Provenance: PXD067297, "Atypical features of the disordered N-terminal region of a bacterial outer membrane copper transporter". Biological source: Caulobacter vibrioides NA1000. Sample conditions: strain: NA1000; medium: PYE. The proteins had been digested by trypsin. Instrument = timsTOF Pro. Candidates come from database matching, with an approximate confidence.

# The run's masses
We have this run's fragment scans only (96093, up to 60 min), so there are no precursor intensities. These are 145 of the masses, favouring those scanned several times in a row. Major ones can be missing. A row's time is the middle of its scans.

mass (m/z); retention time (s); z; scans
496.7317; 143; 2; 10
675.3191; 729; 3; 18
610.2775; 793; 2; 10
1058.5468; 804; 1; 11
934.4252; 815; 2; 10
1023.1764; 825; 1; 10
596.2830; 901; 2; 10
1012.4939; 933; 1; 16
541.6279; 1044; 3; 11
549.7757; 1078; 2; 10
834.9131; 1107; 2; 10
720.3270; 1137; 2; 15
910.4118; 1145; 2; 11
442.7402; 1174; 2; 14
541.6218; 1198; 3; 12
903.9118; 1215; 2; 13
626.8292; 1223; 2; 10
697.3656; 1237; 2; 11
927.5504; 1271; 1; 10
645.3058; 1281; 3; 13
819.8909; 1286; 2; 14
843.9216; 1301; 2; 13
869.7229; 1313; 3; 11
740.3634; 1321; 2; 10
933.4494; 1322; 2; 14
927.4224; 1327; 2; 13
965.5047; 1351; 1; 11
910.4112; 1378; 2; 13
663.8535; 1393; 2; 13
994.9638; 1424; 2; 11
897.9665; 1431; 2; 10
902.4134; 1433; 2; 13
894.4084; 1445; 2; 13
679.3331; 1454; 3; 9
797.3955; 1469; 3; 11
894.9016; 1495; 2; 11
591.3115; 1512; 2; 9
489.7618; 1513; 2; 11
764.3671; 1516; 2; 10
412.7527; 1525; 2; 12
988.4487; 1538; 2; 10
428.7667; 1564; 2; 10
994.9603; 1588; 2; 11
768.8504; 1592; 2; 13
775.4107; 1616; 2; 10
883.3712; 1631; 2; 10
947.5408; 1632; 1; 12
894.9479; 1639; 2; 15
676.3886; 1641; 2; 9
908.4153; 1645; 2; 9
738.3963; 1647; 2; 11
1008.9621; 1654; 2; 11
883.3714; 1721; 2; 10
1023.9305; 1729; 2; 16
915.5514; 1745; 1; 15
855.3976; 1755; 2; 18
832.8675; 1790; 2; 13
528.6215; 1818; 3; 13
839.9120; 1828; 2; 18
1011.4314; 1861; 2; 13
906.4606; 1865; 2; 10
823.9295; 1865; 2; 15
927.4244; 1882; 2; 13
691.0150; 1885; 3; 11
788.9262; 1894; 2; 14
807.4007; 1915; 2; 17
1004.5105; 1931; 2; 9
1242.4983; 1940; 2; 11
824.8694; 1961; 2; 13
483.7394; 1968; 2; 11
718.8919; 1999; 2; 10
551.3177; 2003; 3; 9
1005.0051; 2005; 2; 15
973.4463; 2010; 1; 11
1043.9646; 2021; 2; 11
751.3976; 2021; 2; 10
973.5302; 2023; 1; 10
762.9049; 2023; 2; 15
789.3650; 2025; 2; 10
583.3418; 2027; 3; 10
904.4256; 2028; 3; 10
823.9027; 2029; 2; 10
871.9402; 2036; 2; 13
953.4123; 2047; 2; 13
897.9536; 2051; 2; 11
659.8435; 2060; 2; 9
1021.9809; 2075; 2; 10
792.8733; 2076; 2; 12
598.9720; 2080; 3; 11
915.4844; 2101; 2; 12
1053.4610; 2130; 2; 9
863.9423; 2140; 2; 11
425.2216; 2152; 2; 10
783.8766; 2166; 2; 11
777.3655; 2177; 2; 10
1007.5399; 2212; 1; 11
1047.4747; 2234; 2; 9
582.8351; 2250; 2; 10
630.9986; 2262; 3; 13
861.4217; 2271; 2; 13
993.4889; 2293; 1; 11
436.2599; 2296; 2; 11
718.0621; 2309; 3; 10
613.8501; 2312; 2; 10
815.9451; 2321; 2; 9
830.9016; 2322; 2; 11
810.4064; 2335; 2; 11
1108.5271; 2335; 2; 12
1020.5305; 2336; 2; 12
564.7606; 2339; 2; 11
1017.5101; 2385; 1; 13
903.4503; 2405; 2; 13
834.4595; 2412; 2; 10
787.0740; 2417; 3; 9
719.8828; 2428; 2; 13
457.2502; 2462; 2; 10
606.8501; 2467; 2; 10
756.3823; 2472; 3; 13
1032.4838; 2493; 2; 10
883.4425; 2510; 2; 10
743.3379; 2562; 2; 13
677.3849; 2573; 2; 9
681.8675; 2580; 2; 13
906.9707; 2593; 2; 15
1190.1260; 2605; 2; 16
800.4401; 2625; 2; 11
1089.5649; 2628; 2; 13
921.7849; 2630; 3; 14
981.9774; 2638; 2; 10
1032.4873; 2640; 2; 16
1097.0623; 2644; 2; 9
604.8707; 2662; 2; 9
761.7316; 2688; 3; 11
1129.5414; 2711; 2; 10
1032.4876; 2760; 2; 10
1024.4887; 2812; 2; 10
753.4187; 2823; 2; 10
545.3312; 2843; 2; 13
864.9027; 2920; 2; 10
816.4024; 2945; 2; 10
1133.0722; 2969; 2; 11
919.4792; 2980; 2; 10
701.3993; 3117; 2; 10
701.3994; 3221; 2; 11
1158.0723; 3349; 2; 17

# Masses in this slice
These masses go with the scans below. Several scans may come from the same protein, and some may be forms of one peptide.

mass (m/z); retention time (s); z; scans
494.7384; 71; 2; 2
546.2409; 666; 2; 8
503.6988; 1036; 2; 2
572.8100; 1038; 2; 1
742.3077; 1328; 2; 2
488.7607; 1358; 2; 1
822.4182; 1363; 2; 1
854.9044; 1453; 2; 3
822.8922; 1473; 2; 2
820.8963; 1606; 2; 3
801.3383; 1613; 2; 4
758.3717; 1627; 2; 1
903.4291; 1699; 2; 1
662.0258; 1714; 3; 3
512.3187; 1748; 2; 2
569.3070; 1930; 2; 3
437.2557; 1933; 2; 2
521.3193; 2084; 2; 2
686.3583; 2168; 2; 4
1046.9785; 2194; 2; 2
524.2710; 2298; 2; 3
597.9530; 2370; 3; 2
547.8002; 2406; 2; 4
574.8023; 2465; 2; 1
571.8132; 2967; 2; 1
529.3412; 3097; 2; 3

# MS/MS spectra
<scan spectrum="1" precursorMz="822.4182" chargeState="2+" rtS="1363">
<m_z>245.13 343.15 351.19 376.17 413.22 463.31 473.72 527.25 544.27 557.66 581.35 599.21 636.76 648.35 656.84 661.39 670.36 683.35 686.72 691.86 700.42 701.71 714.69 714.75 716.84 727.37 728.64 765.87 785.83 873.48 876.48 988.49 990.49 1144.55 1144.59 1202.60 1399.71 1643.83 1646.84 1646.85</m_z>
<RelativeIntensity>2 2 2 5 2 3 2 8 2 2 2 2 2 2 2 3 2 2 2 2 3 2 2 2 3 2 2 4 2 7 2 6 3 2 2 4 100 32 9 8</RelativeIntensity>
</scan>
Sequence: IMPTGGVDPDEASVKK, 90%
Protein: 4-hydroxy-2-oxoglutarate aldolase/2-dehydro-3-deoxyphosphogluconate aldolase (CCNA_01562, A0A0H3C6Y5)
Ion assignments: 245.13 [b2], 527.25 [internal PTGGVD], 661.39 [y6], 691.86 [y14-NH3++], 765.87 [y15++], 873.48 [y8], 988.49 [y9], 1144.59 [y11], 1399.71 [y14], 1643.83 [prec]

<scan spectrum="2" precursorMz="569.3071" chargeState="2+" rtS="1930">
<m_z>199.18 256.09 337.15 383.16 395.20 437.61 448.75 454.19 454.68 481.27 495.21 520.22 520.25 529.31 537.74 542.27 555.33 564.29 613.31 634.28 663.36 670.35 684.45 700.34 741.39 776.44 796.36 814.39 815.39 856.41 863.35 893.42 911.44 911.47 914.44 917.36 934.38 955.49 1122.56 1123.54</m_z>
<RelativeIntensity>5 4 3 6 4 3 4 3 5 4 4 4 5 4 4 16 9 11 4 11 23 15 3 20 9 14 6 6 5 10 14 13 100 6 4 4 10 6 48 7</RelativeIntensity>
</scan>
Sequence: ILPNSAFGYR, 99%
Protein: site-specific DNA-methyltransferase (adenine-specific) (CCNA_00656, A0A0H3C6A9)
Ion assignments: 199.18 [a2], 395.20 [y3], 542.27 [y4], 613.31 [y5], 700.34 [y6], 814.39 [y7], 893.42 [y8-H2O], 911.44 [y8]

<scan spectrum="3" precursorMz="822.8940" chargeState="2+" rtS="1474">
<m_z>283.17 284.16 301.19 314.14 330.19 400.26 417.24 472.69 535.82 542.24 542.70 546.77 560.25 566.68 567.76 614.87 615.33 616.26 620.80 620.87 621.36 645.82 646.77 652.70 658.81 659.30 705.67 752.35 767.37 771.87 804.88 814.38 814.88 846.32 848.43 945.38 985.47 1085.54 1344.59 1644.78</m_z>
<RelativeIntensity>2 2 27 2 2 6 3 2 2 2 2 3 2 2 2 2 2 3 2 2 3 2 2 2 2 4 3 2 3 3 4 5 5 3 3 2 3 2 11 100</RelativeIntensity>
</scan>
Sequence: NTLAC[Carbamidomethyl]THGW[Trp->Kynurenin]AEVPGK, 35%
Protein: Succinate dehydrogenase iron-sulfur subunit (CCNA_03641, A0A0H3CC40), if the peptide is right
Ion assignments: 283.17 [y3-H2O], 284.16 [y3-NH3], 301.19 [y3], 400.26 [y4], 542.24 [b5-H2O], 560.25 [b5], 658.81 [y12++], 814.38 [prec-NH3++], 1085.54 [y10], 1344.59 [b12], 1644.78 [prec]

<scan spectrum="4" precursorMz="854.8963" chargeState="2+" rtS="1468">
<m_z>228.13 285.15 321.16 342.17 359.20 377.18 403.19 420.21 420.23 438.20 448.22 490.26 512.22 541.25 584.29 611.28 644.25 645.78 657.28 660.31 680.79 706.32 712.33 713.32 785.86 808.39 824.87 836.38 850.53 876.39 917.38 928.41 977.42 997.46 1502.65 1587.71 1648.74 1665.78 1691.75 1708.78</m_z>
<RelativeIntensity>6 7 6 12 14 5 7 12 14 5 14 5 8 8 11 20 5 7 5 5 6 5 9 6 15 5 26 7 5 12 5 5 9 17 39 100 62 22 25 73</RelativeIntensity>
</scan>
Sequence: unknown

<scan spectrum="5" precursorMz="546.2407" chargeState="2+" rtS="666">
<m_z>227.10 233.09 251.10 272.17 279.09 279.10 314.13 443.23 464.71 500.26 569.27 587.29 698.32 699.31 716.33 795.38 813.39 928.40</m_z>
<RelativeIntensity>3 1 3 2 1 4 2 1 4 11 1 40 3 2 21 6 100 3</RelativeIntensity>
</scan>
Sequence: YDPESGGNPR, 99%
Protein: Succinate dehydrogenase iron-sulfur subunit (CCNA_03641, A0A0H3CC40)
Ion assignments: 227.10 [internal PE], 251.10 [a2], 272.17 [y2], 279.10 [b2], 314.13 [internal PES], 464.71 [y9++], 500.26 [y5], 569.27 [y6-H2O], 587.29 [y6], 698.32 [y7-H2O], 699.31 [y7-NH3], 716.33 [y7], 795.38 [y8-H2O], 813.39 [y8], 928.40 [y9]

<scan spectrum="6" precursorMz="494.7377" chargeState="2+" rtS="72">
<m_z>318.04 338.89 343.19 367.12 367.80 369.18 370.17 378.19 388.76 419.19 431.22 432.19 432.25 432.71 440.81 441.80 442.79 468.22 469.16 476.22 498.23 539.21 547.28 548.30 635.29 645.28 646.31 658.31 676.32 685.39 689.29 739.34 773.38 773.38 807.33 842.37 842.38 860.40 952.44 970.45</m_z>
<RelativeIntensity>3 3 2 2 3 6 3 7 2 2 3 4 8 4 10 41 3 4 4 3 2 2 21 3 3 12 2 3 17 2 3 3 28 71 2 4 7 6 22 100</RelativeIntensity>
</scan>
Sequence: QSPEDREK, 99%
Protein: Succinate dehydrogenase iron-sulfur subunit (CCNA_03641, A0A0H3CC40)
Ion assignments: 378.19 [y6-H2O++], 432.25 [y3], 498.23 [internal PEDR], 539.21 [b5-H2O], 547.28 [y4], 658.31 [y5-H2O], 676.32 [y5], 773.38 [y6], 842.37 [b7], 860.40 [y7]

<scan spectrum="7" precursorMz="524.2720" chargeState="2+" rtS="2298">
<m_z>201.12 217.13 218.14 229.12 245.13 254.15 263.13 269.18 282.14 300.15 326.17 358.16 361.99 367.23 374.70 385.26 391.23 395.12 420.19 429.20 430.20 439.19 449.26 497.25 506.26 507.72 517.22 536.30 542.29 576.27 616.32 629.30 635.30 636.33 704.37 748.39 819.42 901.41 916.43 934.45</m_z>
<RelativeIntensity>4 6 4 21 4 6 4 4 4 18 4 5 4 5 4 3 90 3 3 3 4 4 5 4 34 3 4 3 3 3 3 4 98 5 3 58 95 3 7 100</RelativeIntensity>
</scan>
Sequence: LDALEDPFK, 99%
Protein: Succinate dehydrogenase iron-sulfur subunit (CCNA_03641, A0A0H3CC40)
Ion assignments: 201.12 [a2], 229.12 [b2], 245.13 [internal PF], 282.14 [b3-H2O], 300.15 [b3], 374.70 [y6++], 391.23 [y3], 429.20 [internal DALE], 506.26 [y4], 542.29 [b5], 635.30 [y5], 748.39 [y6], 819.42 [y7], 901.41 [b8], 916.43 [y8-H2O], 934.45 [y8]

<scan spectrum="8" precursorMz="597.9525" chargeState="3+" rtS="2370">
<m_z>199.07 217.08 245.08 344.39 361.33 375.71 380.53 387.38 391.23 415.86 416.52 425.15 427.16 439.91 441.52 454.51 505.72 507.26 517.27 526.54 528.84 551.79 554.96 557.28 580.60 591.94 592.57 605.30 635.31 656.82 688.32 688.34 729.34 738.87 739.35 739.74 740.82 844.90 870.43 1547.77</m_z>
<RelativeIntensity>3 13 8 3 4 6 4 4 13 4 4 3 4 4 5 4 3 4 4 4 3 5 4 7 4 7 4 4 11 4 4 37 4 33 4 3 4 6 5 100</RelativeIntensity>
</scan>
Sequence: DEATGDRLDALEDPFK, 90%
Protein: Succinate dehydrogenase iron-sulfur subunit (CCNA_03641, A0A0H3CC40)
Ion assignments: 217.08 [a2], 245.08 [b2], 391.23 [y3], 591.94 [prec-H2O+++], 635.31 [y5], 688.34 [y12++], 738.87 [y13++], 1547.77 [y14]

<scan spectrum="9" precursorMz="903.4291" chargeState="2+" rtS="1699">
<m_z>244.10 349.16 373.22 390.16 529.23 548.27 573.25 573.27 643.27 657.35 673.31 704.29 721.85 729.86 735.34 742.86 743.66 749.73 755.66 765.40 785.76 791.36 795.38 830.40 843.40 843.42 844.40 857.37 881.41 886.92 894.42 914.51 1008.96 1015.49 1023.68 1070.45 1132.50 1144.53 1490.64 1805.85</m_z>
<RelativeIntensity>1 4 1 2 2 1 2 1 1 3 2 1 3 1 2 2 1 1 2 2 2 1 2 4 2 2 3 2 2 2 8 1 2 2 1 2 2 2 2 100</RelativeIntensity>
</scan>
Sequence: FAELSNETAGEHFTPR, 90%
Protein: site-specific DNA-methyltransferase (adenine-specific) (CCNA_00656, A0A0H3C6A9)
Ion assignments: 373.22 [y3], 548.27 [b5], 657.35 [y5], 673.31 [y12++], 729.86 [y13++], 791.36 [b7], 843.40 [y7], 894.42 [prec-H2O++], 1015.49 [y9], 1132.50 [b11-NH3], 1144.53 [y10], 1805.85 [prec]

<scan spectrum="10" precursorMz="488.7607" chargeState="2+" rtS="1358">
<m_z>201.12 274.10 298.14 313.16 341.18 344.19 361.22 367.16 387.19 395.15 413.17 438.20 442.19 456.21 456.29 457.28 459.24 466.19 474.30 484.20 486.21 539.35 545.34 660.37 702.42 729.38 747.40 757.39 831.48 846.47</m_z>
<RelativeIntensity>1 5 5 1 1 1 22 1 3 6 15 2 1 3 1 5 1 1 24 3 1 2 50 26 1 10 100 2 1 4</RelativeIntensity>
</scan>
Sequence: EVSDALSVR at M+1, 90%
Protein: Outer membrane efflux protein (CCNA_00849, A0A0H3C7Y7)
Ion assignments: 201.12 [a2], 274.10 [internal SDA], 298.14 [b3-H2O], 344.19 [y3-NH3], 361.22 [y3], 387.19 [internal SDAL], 413.17 [b4-H2O], 456.29 [y4-H2O], 457.28 [y4-NH3], 474.30 [y4], 484.20 [b5-H2O], 545.34 [y5], 660.37 [y6], 729.38 [y7-H2O], 747.40 [y7], 846.47 [y8]

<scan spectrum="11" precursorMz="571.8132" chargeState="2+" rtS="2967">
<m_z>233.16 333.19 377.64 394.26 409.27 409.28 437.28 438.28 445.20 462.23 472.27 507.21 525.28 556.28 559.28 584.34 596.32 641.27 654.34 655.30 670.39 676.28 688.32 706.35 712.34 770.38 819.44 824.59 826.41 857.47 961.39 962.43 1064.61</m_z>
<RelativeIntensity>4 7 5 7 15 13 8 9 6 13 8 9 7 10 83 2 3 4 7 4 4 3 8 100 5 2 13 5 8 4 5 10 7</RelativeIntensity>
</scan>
Sequence: [Gln->pyro-Glu]-QIVIFPEGTR, 99%
Protein: 1-acyl-sn-glycerol-3-phosphate acyltransferase (CCNA_02302, A0A0H3CA30)
Ion assignments: 333.19 [y3], 437.28 [b4], 445.20 [y4-NH3], 462.23 [y4], 559.28 [y5], 584.34 [b5], 706.35 [y6], 819.44 [y7]

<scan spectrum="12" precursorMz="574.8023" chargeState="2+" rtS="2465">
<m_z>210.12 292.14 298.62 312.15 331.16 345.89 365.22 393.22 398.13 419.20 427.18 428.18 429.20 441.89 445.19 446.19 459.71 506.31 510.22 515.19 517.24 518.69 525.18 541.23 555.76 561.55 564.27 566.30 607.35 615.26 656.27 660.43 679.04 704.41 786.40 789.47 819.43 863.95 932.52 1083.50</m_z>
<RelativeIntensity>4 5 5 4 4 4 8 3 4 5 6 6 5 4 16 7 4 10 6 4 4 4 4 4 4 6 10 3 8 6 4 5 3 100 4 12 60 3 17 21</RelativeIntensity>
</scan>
Sequence: N[Deamidated]TIDPTLAFR, 95%
Protein: Succinate dehydrogenase iron-sulfur subunit (CCNA_03641, A0A0H3CC40)
Ion assignments: 393.22 [y3], 427.18 [b4-H2O], 445.19 [b4], 506.31 [y4], 566.30 [prec-NH3++], 607.35 [y5], 704.41 [y6], 819.43 [y7], 932.52 [y8]

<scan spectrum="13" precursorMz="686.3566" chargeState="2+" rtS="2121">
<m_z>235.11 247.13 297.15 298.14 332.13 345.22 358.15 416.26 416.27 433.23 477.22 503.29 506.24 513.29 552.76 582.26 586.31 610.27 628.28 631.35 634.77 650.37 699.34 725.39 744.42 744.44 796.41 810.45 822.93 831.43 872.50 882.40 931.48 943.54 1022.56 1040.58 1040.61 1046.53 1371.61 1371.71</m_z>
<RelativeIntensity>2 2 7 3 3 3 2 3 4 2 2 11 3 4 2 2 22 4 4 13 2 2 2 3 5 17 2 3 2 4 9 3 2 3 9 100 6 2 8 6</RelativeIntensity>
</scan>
Sequence: EAMPAQLQSALGR, 99%
Protein: Acyl-CoA thioesterase I/lysophospholipase (CCNA_01836, A0A0H3C7J0)
Ion assignments: 332.13 [b3], 345.22 [y3], 416.26 [y4], 503.29 [y5], 586.31 [y11++], 610.27 [b6-H2O], 628.28 [b6], 631.35 [y6], 744.44 [y7], 872.50 [y8], 943.54 [y9], 1022.56 [y10-H2O], 1040.58 [y10], 1371.71 [prec]

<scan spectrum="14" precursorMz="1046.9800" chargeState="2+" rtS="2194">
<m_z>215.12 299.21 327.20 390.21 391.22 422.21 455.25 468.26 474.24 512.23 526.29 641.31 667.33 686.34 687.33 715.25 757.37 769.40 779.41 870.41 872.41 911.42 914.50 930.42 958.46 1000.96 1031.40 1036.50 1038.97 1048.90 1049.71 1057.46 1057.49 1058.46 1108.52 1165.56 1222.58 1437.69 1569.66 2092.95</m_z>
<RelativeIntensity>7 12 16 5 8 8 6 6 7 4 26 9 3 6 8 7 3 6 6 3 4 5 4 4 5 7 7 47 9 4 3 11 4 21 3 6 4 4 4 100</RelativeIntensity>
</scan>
Sequence: NVIQAC[Carbamidomethyl]ADGGAPC[Carbamidomethyl]IEFTNR, 90%
Protein: 4-hydroxy-2-oxoglutarate aldolase/2-dehydro-3-deoxyphosphogluconate aldolase (CCNA_01562, A0A0H3C6Y5)
Ion assignments: 299.21 [a3], 327.20 [b3], 390.21 [y3], 455.25 [b4], 526.29 [b5], 757.37 [b7], 779.41 [y6], 872.41 [b8], 911.42 [b9-H2O], 1036.50 [y8], 1057.46 [b11], 2092.95 [prec]

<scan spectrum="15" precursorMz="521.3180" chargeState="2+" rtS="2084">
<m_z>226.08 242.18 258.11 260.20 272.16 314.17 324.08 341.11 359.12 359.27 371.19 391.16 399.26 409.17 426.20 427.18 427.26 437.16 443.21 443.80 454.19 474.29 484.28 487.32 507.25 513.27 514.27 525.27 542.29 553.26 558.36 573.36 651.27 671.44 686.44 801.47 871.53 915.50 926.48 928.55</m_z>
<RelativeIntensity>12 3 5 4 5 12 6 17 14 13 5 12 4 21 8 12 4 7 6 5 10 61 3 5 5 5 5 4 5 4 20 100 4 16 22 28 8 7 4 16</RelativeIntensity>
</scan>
Sequence: IGEALAGIVAK, 80%; else IGEALAAVVAK, 5%
Ion assignments (first sequence): 272.16 [a3], 371.19 [b4], 427.26 [y9-H2O++], 484.28 [b5], 487.32 [y5], 558.36 [y6], 671.44 [y7], 871.53 [y9], 928.55 [y10]

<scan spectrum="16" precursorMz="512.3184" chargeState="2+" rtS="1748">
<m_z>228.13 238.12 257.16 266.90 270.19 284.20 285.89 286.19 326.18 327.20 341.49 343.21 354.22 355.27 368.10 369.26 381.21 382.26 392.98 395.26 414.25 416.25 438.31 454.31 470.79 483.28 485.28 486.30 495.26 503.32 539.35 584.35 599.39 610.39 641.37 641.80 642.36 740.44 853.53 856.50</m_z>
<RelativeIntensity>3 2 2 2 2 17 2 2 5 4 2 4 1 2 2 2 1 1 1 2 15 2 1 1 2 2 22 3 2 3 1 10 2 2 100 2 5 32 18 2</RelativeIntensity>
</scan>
Sequence: AVLVGVAAPAR, 99%
Protein: Acyl-CoA thioesterase I/lysophospholipase (CCNA_01836, A0A0H3C7J0)
Ion assignments: 284.20 [b3], 326.18 [y3-NH3], 327.20 [internal VGVA], 343.21 [y3], 414.25 [y4], 485.28 [y5], 503.32 [prec-H2O++], 539.35 [b6], 584.35 [y6], 610.39 [b7], 641.37 [y7], 740.44 [y8], 853.53 [y9]

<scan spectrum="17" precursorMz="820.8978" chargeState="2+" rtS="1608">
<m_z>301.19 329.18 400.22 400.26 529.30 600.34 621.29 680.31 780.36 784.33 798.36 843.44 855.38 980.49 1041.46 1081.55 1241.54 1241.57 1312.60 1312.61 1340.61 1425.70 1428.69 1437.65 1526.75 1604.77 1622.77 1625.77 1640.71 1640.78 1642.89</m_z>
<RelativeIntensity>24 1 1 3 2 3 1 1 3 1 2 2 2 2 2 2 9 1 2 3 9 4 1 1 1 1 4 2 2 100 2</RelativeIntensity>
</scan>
Sequence: NTLAC[Carbamidomethyl]THGWAEVPGK, 99%
Protein: Succinate dehydrogenase iron-sulfur subunit (CCNA_03641, A0A0H3CC40)
Ion assignments: 301.19 [y3], 329.18 [b3], 400.22 [b4], 400.26 [y4], 529.30 [y5], 600.34 [y6], 621.29 [y11++], 780.36 [b7-H2O], 798.36 [b7], 843.44 [y8], 855.38 [b8], 980.49 [y9], 1041.46 [b9], 1081.55 [y10], 1241.54 [b11], 1241.57 [y11], 1312.61 [y12], 1340.61 [b12], 1425.70 [y13], 1437.65 [b13], 1526.75 [y14], 1640.78 [prec]

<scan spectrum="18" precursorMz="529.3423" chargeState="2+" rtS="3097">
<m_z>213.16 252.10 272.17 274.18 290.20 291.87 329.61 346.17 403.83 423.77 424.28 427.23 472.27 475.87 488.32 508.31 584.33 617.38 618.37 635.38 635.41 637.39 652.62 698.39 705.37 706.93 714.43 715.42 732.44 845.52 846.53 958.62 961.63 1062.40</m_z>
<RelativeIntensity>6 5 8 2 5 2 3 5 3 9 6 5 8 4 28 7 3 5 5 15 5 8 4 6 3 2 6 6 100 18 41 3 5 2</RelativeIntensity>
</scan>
Sequence: VILPFTVLR, 99%
Protein: site-specific DNA-methyltransferase (adenine-specific) (CCNA_00656, A0A0H3C6A9)
Ion assignments: 213.16 [b2], 488.32 [y4], 617.38 [y5-H2O], 618.37 [y5-NH3], 635.38 [y5], 714.43 [y6-H2O], 715.42 [y6-NH3], 732.44 [y6], 845.52 [y7], 958.62 [y8]

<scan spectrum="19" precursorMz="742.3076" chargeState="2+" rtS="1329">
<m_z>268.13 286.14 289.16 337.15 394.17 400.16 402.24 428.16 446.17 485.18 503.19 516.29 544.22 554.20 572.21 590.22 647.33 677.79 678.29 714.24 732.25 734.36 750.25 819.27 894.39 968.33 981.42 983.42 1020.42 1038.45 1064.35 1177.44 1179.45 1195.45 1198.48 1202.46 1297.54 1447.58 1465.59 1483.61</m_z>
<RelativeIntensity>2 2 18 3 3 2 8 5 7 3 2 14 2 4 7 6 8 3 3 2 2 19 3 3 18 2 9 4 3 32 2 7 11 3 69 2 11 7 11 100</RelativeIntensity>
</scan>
Sequence: EGVC[Carbamidomethyl]GSC[Carbamidomethyl]SMNIGGR, 99%
Protein: Succinate dehydrogenase iron-sulfur subunit (CCNA_03641, A0A0H3CC40)
Ion assignments: 268.13 [b3-H2O], 286.14 [b3], 289.16 [y3], 402.24 [y4], 428.16 [b4-H2O], 446.17 [b4], 485.18 [b5-H2O], 503.19 [b5], 516.29 [y5], 572.21 [b6-H2O], 590.22 [b6], 647.33 [y6], 677.79 [y13++], 678.29 [y13++ isotope], 732.25 [b7-H2O], 734.36 [y7], 750.25 [b7], 819.27 [b8-H2O], 894.39 [y8], 968.33 [b9], 981.42 [y9], 1038.45 [y10], 1064.35 [b10-H2O], 1177.44 [b11-H2O], 1195.45 [b11], 1198.48 [y11], 1297.54 [y12], 1483.61 [prec]

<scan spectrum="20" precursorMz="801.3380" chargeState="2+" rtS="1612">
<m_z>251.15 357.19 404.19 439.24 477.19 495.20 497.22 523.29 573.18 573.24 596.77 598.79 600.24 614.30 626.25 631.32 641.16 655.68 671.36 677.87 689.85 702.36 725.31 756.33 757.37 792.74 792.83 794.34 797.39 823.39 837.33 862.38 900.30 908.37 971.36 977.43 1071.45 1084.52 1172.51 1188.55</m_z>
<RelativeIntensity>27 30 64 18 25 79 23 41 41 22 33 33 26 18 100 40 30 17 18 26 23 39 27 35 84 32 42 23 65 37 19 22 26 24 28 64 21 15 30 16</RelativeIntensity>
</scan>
Sequence: C[Pyro-carbamidomethyl]HTIMNC[Carbamidomethyl]AQVC[Carbamidomethyl]PK, 70%
Protein: Succinate dehydrogenase iron-sulfur subunit (CCNA_03641, A0A0H3CC40), if the peptide is right
Ion assignments: 404.19 [y3], 477.19 [b4-H2O], 495.20 [b4], 614.30 [y5-NH3], 626.25 [b5], 631.32 [y5], 702.36 [y6], 792.83 [prec-NH3++], 862.38 [y7], 900.30 [b7], 971.36 [b8]

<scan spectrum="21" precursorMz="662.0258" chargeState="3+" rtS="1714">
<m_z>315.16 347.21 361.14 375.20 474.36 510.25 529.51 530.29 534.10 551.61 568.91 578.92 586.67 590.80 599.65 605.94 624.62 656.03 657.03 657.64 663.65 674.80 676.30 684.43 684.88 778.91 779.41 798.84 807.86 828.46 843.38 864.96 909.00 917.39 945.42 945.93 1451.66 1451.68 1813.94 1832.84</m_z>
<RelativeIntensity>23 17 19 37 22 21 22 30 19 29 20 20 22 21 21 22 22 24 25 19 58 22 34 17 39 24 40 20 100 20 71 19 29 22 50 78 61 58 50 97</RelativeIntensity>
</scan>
Sequence: GISAVVRPAGVSGDTSGGGLAR, 60%
Protein: Acyl-CoA thioesterase I/lysophospholipase (CCNA_01836, A0A0H3C7J0), if the peptide is right
Ion assignments: 656.03 [prec-H2O+++], 778.91 [y17++], 779.41 [y17++ isotope], 828.46 [y18++], 1813.94 [y20]

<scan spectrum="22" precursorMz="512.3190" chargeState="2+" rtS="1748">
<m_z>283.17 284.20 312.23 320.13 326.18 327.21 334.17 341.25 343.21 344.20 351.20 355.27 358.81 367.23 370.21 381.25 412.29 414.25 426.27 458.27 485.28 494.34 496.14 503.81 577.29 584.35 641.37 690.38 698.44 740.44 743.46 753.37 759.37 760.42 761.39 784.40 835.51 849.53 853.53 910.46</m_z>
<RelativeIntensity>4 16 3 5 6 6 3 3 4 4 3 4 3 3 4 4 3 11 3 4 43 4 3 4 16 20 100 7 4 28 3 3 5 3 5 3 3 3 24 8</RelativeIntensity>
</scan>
The same precursor as scan 16 and at about the same time. Recurring here: that scan's b3, y3, y4, y5, y6, y7, y8 and y9.
Sequence: AVLVGVAAPAR, 99%
Protein: Acyl-CoA thioesterase I/lysophospholipase (CCNA_01836, A0A0H3C7J0)
Ion assignments: 284.20 [b3], 312.23 [internal VLV], 326.18 [y3-NH3], 343.21 [y3], 414.25 [y4], 485.28 [y5], 503.81 [prec-NH3++], 584.35 [y6], 641.37 [y7], 740.44 [y8], 849.53 [b10], 853.53 [y9]

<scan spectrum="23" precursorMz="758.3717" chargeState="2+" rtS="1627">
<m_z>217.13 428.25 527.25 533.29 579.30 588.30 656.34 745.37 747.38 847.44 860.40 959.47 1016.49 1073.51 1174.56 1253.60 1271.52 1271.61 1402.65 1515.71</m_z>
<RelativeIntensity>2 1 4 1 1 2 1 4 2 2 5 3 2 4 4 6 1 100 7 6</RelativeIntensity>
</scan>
Compared with scan 1, this peptide measures about 128.09 Da lighter. Moved by the same mass: scan 1's y6 to 533.29 (y5 here), y8 to 745.37 (y7 here), y9 to 860.40 (y8 here), y11 to 1016.49 (y10 here), y14 to 1271.61 (y13 here).
Sequence: IMPTGGVDPDEASVK, 99%
Protein: 4-hydroxy-2-oxoglutarate aldolase/2-dehydro-3-deoxyphosphogluconate aldolase (CCNA_01562, A0A0H3C6Y5)
Ion assignments: 217.13 [a2], 527.25 [internal PTGGVD], 533.29 [y5], 656.34 [b7], 745.37 [y7], 860.40 [y8], 959.47 [y9], 1016.49 [y10], 1073.51 [y11], 1174.56 [y12], 1253.60 [y13-H2O], 1271.61 [y13], 1402.65 [y14]

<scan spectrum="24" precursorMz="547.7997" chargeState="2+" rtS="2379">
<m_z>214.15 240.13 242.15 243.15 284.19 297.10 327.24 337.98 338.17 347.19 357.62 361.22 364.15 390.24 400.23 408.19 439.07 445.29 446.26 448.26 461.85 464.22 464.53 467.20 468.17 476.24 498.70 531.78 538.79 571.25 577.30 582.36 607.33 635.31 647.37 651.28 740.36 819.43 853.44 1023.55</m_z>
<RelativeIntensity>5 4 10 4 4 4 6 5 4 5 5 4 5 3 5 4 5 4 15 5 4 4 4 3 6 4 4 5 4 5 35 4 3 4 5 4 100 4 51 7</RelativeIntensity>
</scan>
Sequence: AGLLYMVAEK, 99%
Protein: site-specific DNA-methyltransferase (adenine-specific) (CCNA_00656, A0A0H3C6A9)
Ion assignments: 214.15 [a3], 242.15 [b3], 284.19 [internal GLL], 347.19 [y3], 408.19 [internal LYM], 446.26 [y4], 538.79 [prec-H2O++], 577.30 [y5], 740.36 [y6], 819.43 [b8], 853.44 [y7], 1023.55 [y9]

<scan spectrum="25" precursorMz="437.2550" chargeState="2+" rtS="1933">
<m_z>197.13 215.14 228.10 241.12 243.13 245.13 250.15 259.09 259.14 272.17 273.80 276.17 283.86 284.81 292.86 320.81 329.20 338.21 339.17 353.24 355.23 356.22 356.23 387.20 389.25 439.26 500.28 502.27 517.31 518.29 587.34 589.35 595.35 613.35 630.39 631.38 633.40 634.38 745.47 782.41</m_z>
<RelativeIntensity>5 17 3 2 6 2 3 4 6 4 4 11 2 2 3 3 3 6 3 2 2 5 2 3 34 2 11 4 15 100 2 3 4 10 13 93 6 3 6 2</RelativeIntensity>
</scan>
Sequence: EILETLR, 85%
Protein: Signal peptidase I (B7Z12_07145, A0A258D8Y7)
Ion assignments: 215.14 [a2], 243.13 [b2], 338.21 [b3-H2O], 356.22 [b3], 389.25 [y3], 500.28 [y4-H2O], 518.29 [y4], 613.35 [y5-H2O], 631.38 [y5]

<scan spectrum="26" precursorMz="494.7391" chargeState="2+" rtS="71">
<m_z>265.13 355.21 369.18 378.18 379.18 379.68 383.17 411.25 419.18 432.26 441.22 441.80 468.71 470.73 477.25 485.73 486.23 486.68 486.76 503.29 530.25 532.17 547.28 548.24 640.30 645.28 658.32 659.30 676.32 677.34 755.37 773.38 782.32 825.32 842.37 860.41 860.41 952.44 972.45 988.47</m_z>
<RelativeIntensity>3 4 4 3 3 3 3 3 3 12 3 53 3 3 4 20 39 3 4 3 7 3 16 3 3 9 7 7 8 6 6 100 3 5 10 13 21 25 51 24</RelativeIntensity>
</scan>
The same precursor as scan 6 and at about the same time. Shared peaks include scan 6's b7, y3, y4, y5, y6 and y7.
Sequence: QSPEDREK, 99%
Protein: Succinate dehydrogenase iron-sulfur subunit (CCNA_03641, A0A0H3CC40)
Ion assignments: 378.18 [y6-H2O++], 432.26 [y3], 485.73 [prec-H2O++], 486.23 [prec-NH3++], 530.25 [y4-NH3], 547.28 [y4], 658.32 [y5-H2O], 659.30 [y5-NH3], 676.32 [y5], 755.37 [y6-H2O], 773.38 [y6], 825.32 [b7-NH3], 842.37 [b7], 860.41 [y7], 988.47 [prec]

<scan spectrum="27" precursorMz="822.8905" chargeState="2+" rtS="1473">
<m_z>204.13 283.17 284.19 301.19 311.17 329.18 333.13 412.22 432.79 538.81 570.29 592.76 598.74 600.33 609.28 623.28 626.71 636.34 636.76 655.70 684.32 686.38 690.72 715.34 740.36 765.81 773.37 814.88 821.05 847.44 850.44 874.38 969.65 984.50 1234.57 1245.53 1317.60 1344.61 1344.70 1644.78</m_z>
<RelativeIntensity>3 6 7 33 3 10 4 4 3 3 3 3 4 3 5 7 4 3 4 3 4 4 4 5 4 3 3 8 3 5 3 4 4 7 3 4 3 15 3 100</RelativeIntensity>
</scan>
Relative to scan 17, the neutral mass is about 3.99 Da heavier. Recurring here: that scan's b3, y3 and y6. Shifted by that mass, divided by the ion's charge: that scan's b11 to 1245.53, b12 to 1344.61, y8 to 847.44, y11++ to 623.28.
Sequence: NTLAC[Carbamidomethyl]THGW[Trp->Kynurenin]AEVPGK, 85%
Protein: Succinate dehydrogenase iron-sulfur subunit (CCNA_03641, A0A0H3CC40)
Ion assignments: 204.13 [y2], 283.17 [y3-H2O], 301.19 [y3], 311.17 [b3-H2O], 329.18 [b3], 600.33 [y6], 623.28 [y11++], 715.34 [y13++], 773.37 [y7-NH3], 847.44 [y8], 984.50 [y9], 1245.53 [b11], 1344.61 [b12], 1644.78 [prec]

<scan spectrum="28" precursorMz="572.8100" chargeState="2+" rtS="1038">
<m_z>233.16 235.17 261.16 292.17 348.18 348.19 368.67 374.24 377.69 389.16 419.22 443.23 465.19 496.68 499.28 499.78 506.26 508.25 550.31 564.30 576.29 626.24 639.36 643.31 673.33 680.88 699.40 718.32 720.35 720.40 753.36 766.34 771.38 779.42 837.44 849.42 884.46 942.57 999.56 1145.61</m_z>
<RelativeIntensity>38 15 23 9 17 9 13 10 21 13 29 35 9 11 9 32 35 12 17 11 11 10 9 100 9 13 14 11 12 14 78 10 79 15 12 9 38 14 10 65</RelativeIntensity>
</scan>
Sequence: FLIQHSAGSGK, 99%
Protein: Type I restriction-modification system restriction subunit (CCNA_00659, A0A0H3C5A5)
Ion assignments: 233.16 [a2], 261.16 [b2], 348.19 [y4], 374.24 [b3], 419.22 [y5], 499.28 [y10++], 506.26 [y6], 564.30 [prec-NH3++], 639.36 [b5], 643.31 [y7], 753.36 [y8-H2O], 771.38 [y8], 779.42 [b7-H2O], 837.44 [b8-NH3], 884.46 [y9]

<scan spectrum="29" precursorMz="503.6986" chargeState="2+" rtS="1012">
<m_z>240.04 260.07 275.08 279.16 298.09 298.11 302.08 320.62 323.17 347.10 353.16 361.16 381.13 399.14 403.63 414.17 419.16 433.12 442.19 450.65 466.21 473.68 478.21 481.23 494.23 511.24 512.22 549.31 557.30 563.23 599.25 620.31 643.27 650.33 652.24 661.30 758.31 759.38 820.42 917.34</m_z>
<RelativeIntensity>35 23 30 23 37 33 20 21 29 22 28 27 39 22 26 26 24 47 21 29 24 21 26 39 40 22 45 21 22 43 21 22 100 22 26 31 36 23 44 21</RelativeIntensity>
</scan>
Sequence: C[Carbamidomethyl]HTIMNC[Carbamidomethyl]A, 95%
Protein: Succinate dehydrogenase iron-sulfur subunit (CCNA_03641, A0A0H3CC40)
Ion assignments: 298.09 [b2], 347.10 [y3-NH3], 381.13 [b3-H2O], 399.14 [b3], 450.65 [b7-NH3++], 494.23 [b4-H2O], 512.22 [b4], 643.27 [b5], 917.34 [b7]

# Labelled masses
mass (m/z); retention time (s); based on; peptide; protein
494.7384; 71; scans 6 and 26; QSPEDREK; Succinate dehydrogenase iron-sulfur subunit (A0A0H3CC40)
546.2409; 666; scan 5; YDPESGGNPR; Succinate dehydrogenase iron-sulfur subunit (A0A0H3CC40)
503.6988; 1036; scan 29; C[Carbamidomethyl]HTIMNC[Carbamidomethyl]A; Succinate dehydrogenase iron-sulfur subunit (A0A0H3CC40)
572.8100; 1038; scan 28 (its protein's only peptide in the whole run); FLIQHSAGSGK; Type I restriction-modification system restriction subunit (A0A0H3C5A5) (rests on one peptide)
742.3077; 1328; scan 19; EGVC[Carbamidomethyl]GSC[Carbamidomethyl]SMNIGGR; Succinate dehydrogenase iron-sulfur subunit (A0A0H3CC40)
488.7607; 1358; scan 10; EVSDALSVR at M+1; Outer membrane efflux protein (A0A0H3C7Y7)
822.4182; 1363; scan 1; IMPTGGVDPDEASVKK; 4-hydroxy-2-oxoglutarate aldolase/2-dehydro-3-deoxyphosphogluconate aldolase (A0A0H3C6Y5)
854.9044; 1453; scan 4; not assigned; -
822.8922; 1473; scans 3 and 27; NTLAC[Carbamidomethyl]THGW[Trp->Kynurenin]AEVPGK; Succinate dehydrogenase iron-sulfur subunit (A0A0H3CC40)
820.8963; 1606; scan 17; NTLAC[Carbamidomethyl]THGWAEVPGK; Succinate dehydrogenase iron-sulfur subunit (A0A0H3CC40)
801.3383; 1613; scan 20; C[Pyro-carbamidomethyl]HTIMNC[Carbamidomethyl]AQVC[Carbamidomethyl]PK (uncertain); Succinate dehydrogenase iron-sulfur subunit (A0A0H3CC40), if the peptide is right
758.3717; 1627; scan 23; IMPTGGVDPDEASVK; 4-hydroxy-2-oxoglutarate aldolase/2-dehydro-3-deoxyphosphogluconate aldolase (A0A0H3C6Y5)
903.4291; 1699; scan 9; FAELSNETAGEHFTPR; site-specific DNA-methyltransferase (adenine-specific) (A0A0H3C6A9)
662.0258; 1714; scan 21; GISAVVRPAGVSGDTSGGGLAR (uncertain); Acyl-CoA thioesterase I/lysophospholipase (A0A0H3C7J0), if the peptide is right
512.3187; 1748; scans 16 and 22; AVLVGVAAPAR; Acyl-CoA thioesterase I/lysophospholipase (A0A0H3C7J0)
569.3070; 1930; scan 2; ILPNSAFGYR; site-specific DNA-methyltransferase (adenine-specific) (A0A0H3C6A9)
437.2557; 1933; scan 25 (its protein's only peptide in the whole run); EILETLR; Signal peptidase I (A0A258D8Y7) (rests on one peptide)
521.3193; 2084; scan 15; IGEALAGIVAK (uncertain); -
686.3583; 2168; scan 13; EAMPAQLQSALGR; Acyl-CoA thioesterase I/lysophospholipase (A0A0H3C7J0)
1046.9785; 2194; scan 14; NVIQAC[Carbamidomethyl]ADGGAPC[Carbamidomethyl]IEFTNR; 4-hydroxy-2-oxoglutarate aldolase/2-dehydro-3-deoxyphosphogluconate aldolase (A0A0H3C6Y5)
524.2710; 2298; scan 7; LDALEDPFK; Succinate dehydrogenase iron-sulfur subunit (A0A0H3CC40)
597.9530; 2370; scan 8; DEATGDRLDALEDPFK; Succinate dehydrogenase iron-sulfur subunit (A0A0H3CC40)
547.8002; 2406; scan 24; AGLLYMVAEK; site-specific DNA-methyltransferase (adenine-specific) (A0A0H3C6A9)
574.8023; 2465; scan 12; N[Deamidated]TIDPTLAFR; Succinate dehydrogenase iron-sulfur subunit (A0A0H3CC40)
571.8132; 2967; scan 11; [Gln->pyro-Glu]-QIVIFPEGTR; 1-acyl-sn-glycerol-3-phosphate acyltransferase (A0A0H3CA30)
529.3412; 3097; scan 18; VILPFTVLR; site-specific DNA-methyltransferase (adenine-specific) (A0A0H3C6A9)

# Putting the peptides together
- Scans 1, 14 and 23: 3 peptides of 4-hydroxy-2-oxoglutarate aldolase/2-dehydro-3-deoxyphosphogluconate aldolase (CCNA_01562, A0A0H3C6Y5). These scans cover residues 31-49 and 162-177 of its 224 residues.
- Scans 2, 9, 18 and 24: 4 peptides of site-specific DNA-methyltransferase (adenine-specific) (CCNA_00656, A0A0H3C6A9). These scans cover residues 29-37, 128-137, 164-179 and 491-500 of its 611 residues.
- Scans 5, 6, 7, 8, 12, 17, 19, 26, 27 and 29: 8 peptides of Succinate dehydrogenase iron-sulfur subunit (CCNA_03641, A0A0H3CC40). These scans cover residues 35-44, 68-77, 82-110, 157-164, 209-224 and 228-235 of its 260 residues. Scans 3 and 20 may belong here too.
- Scans 13, 16 and 22: 2 peptides of Acyl-CoA thioesterase I/lysophospholipase (CCNA_01836, A0A0H3C7J0). These scans cover residues 50-62 and 133-143 of its 210 residues. Scan 21 may belong here too.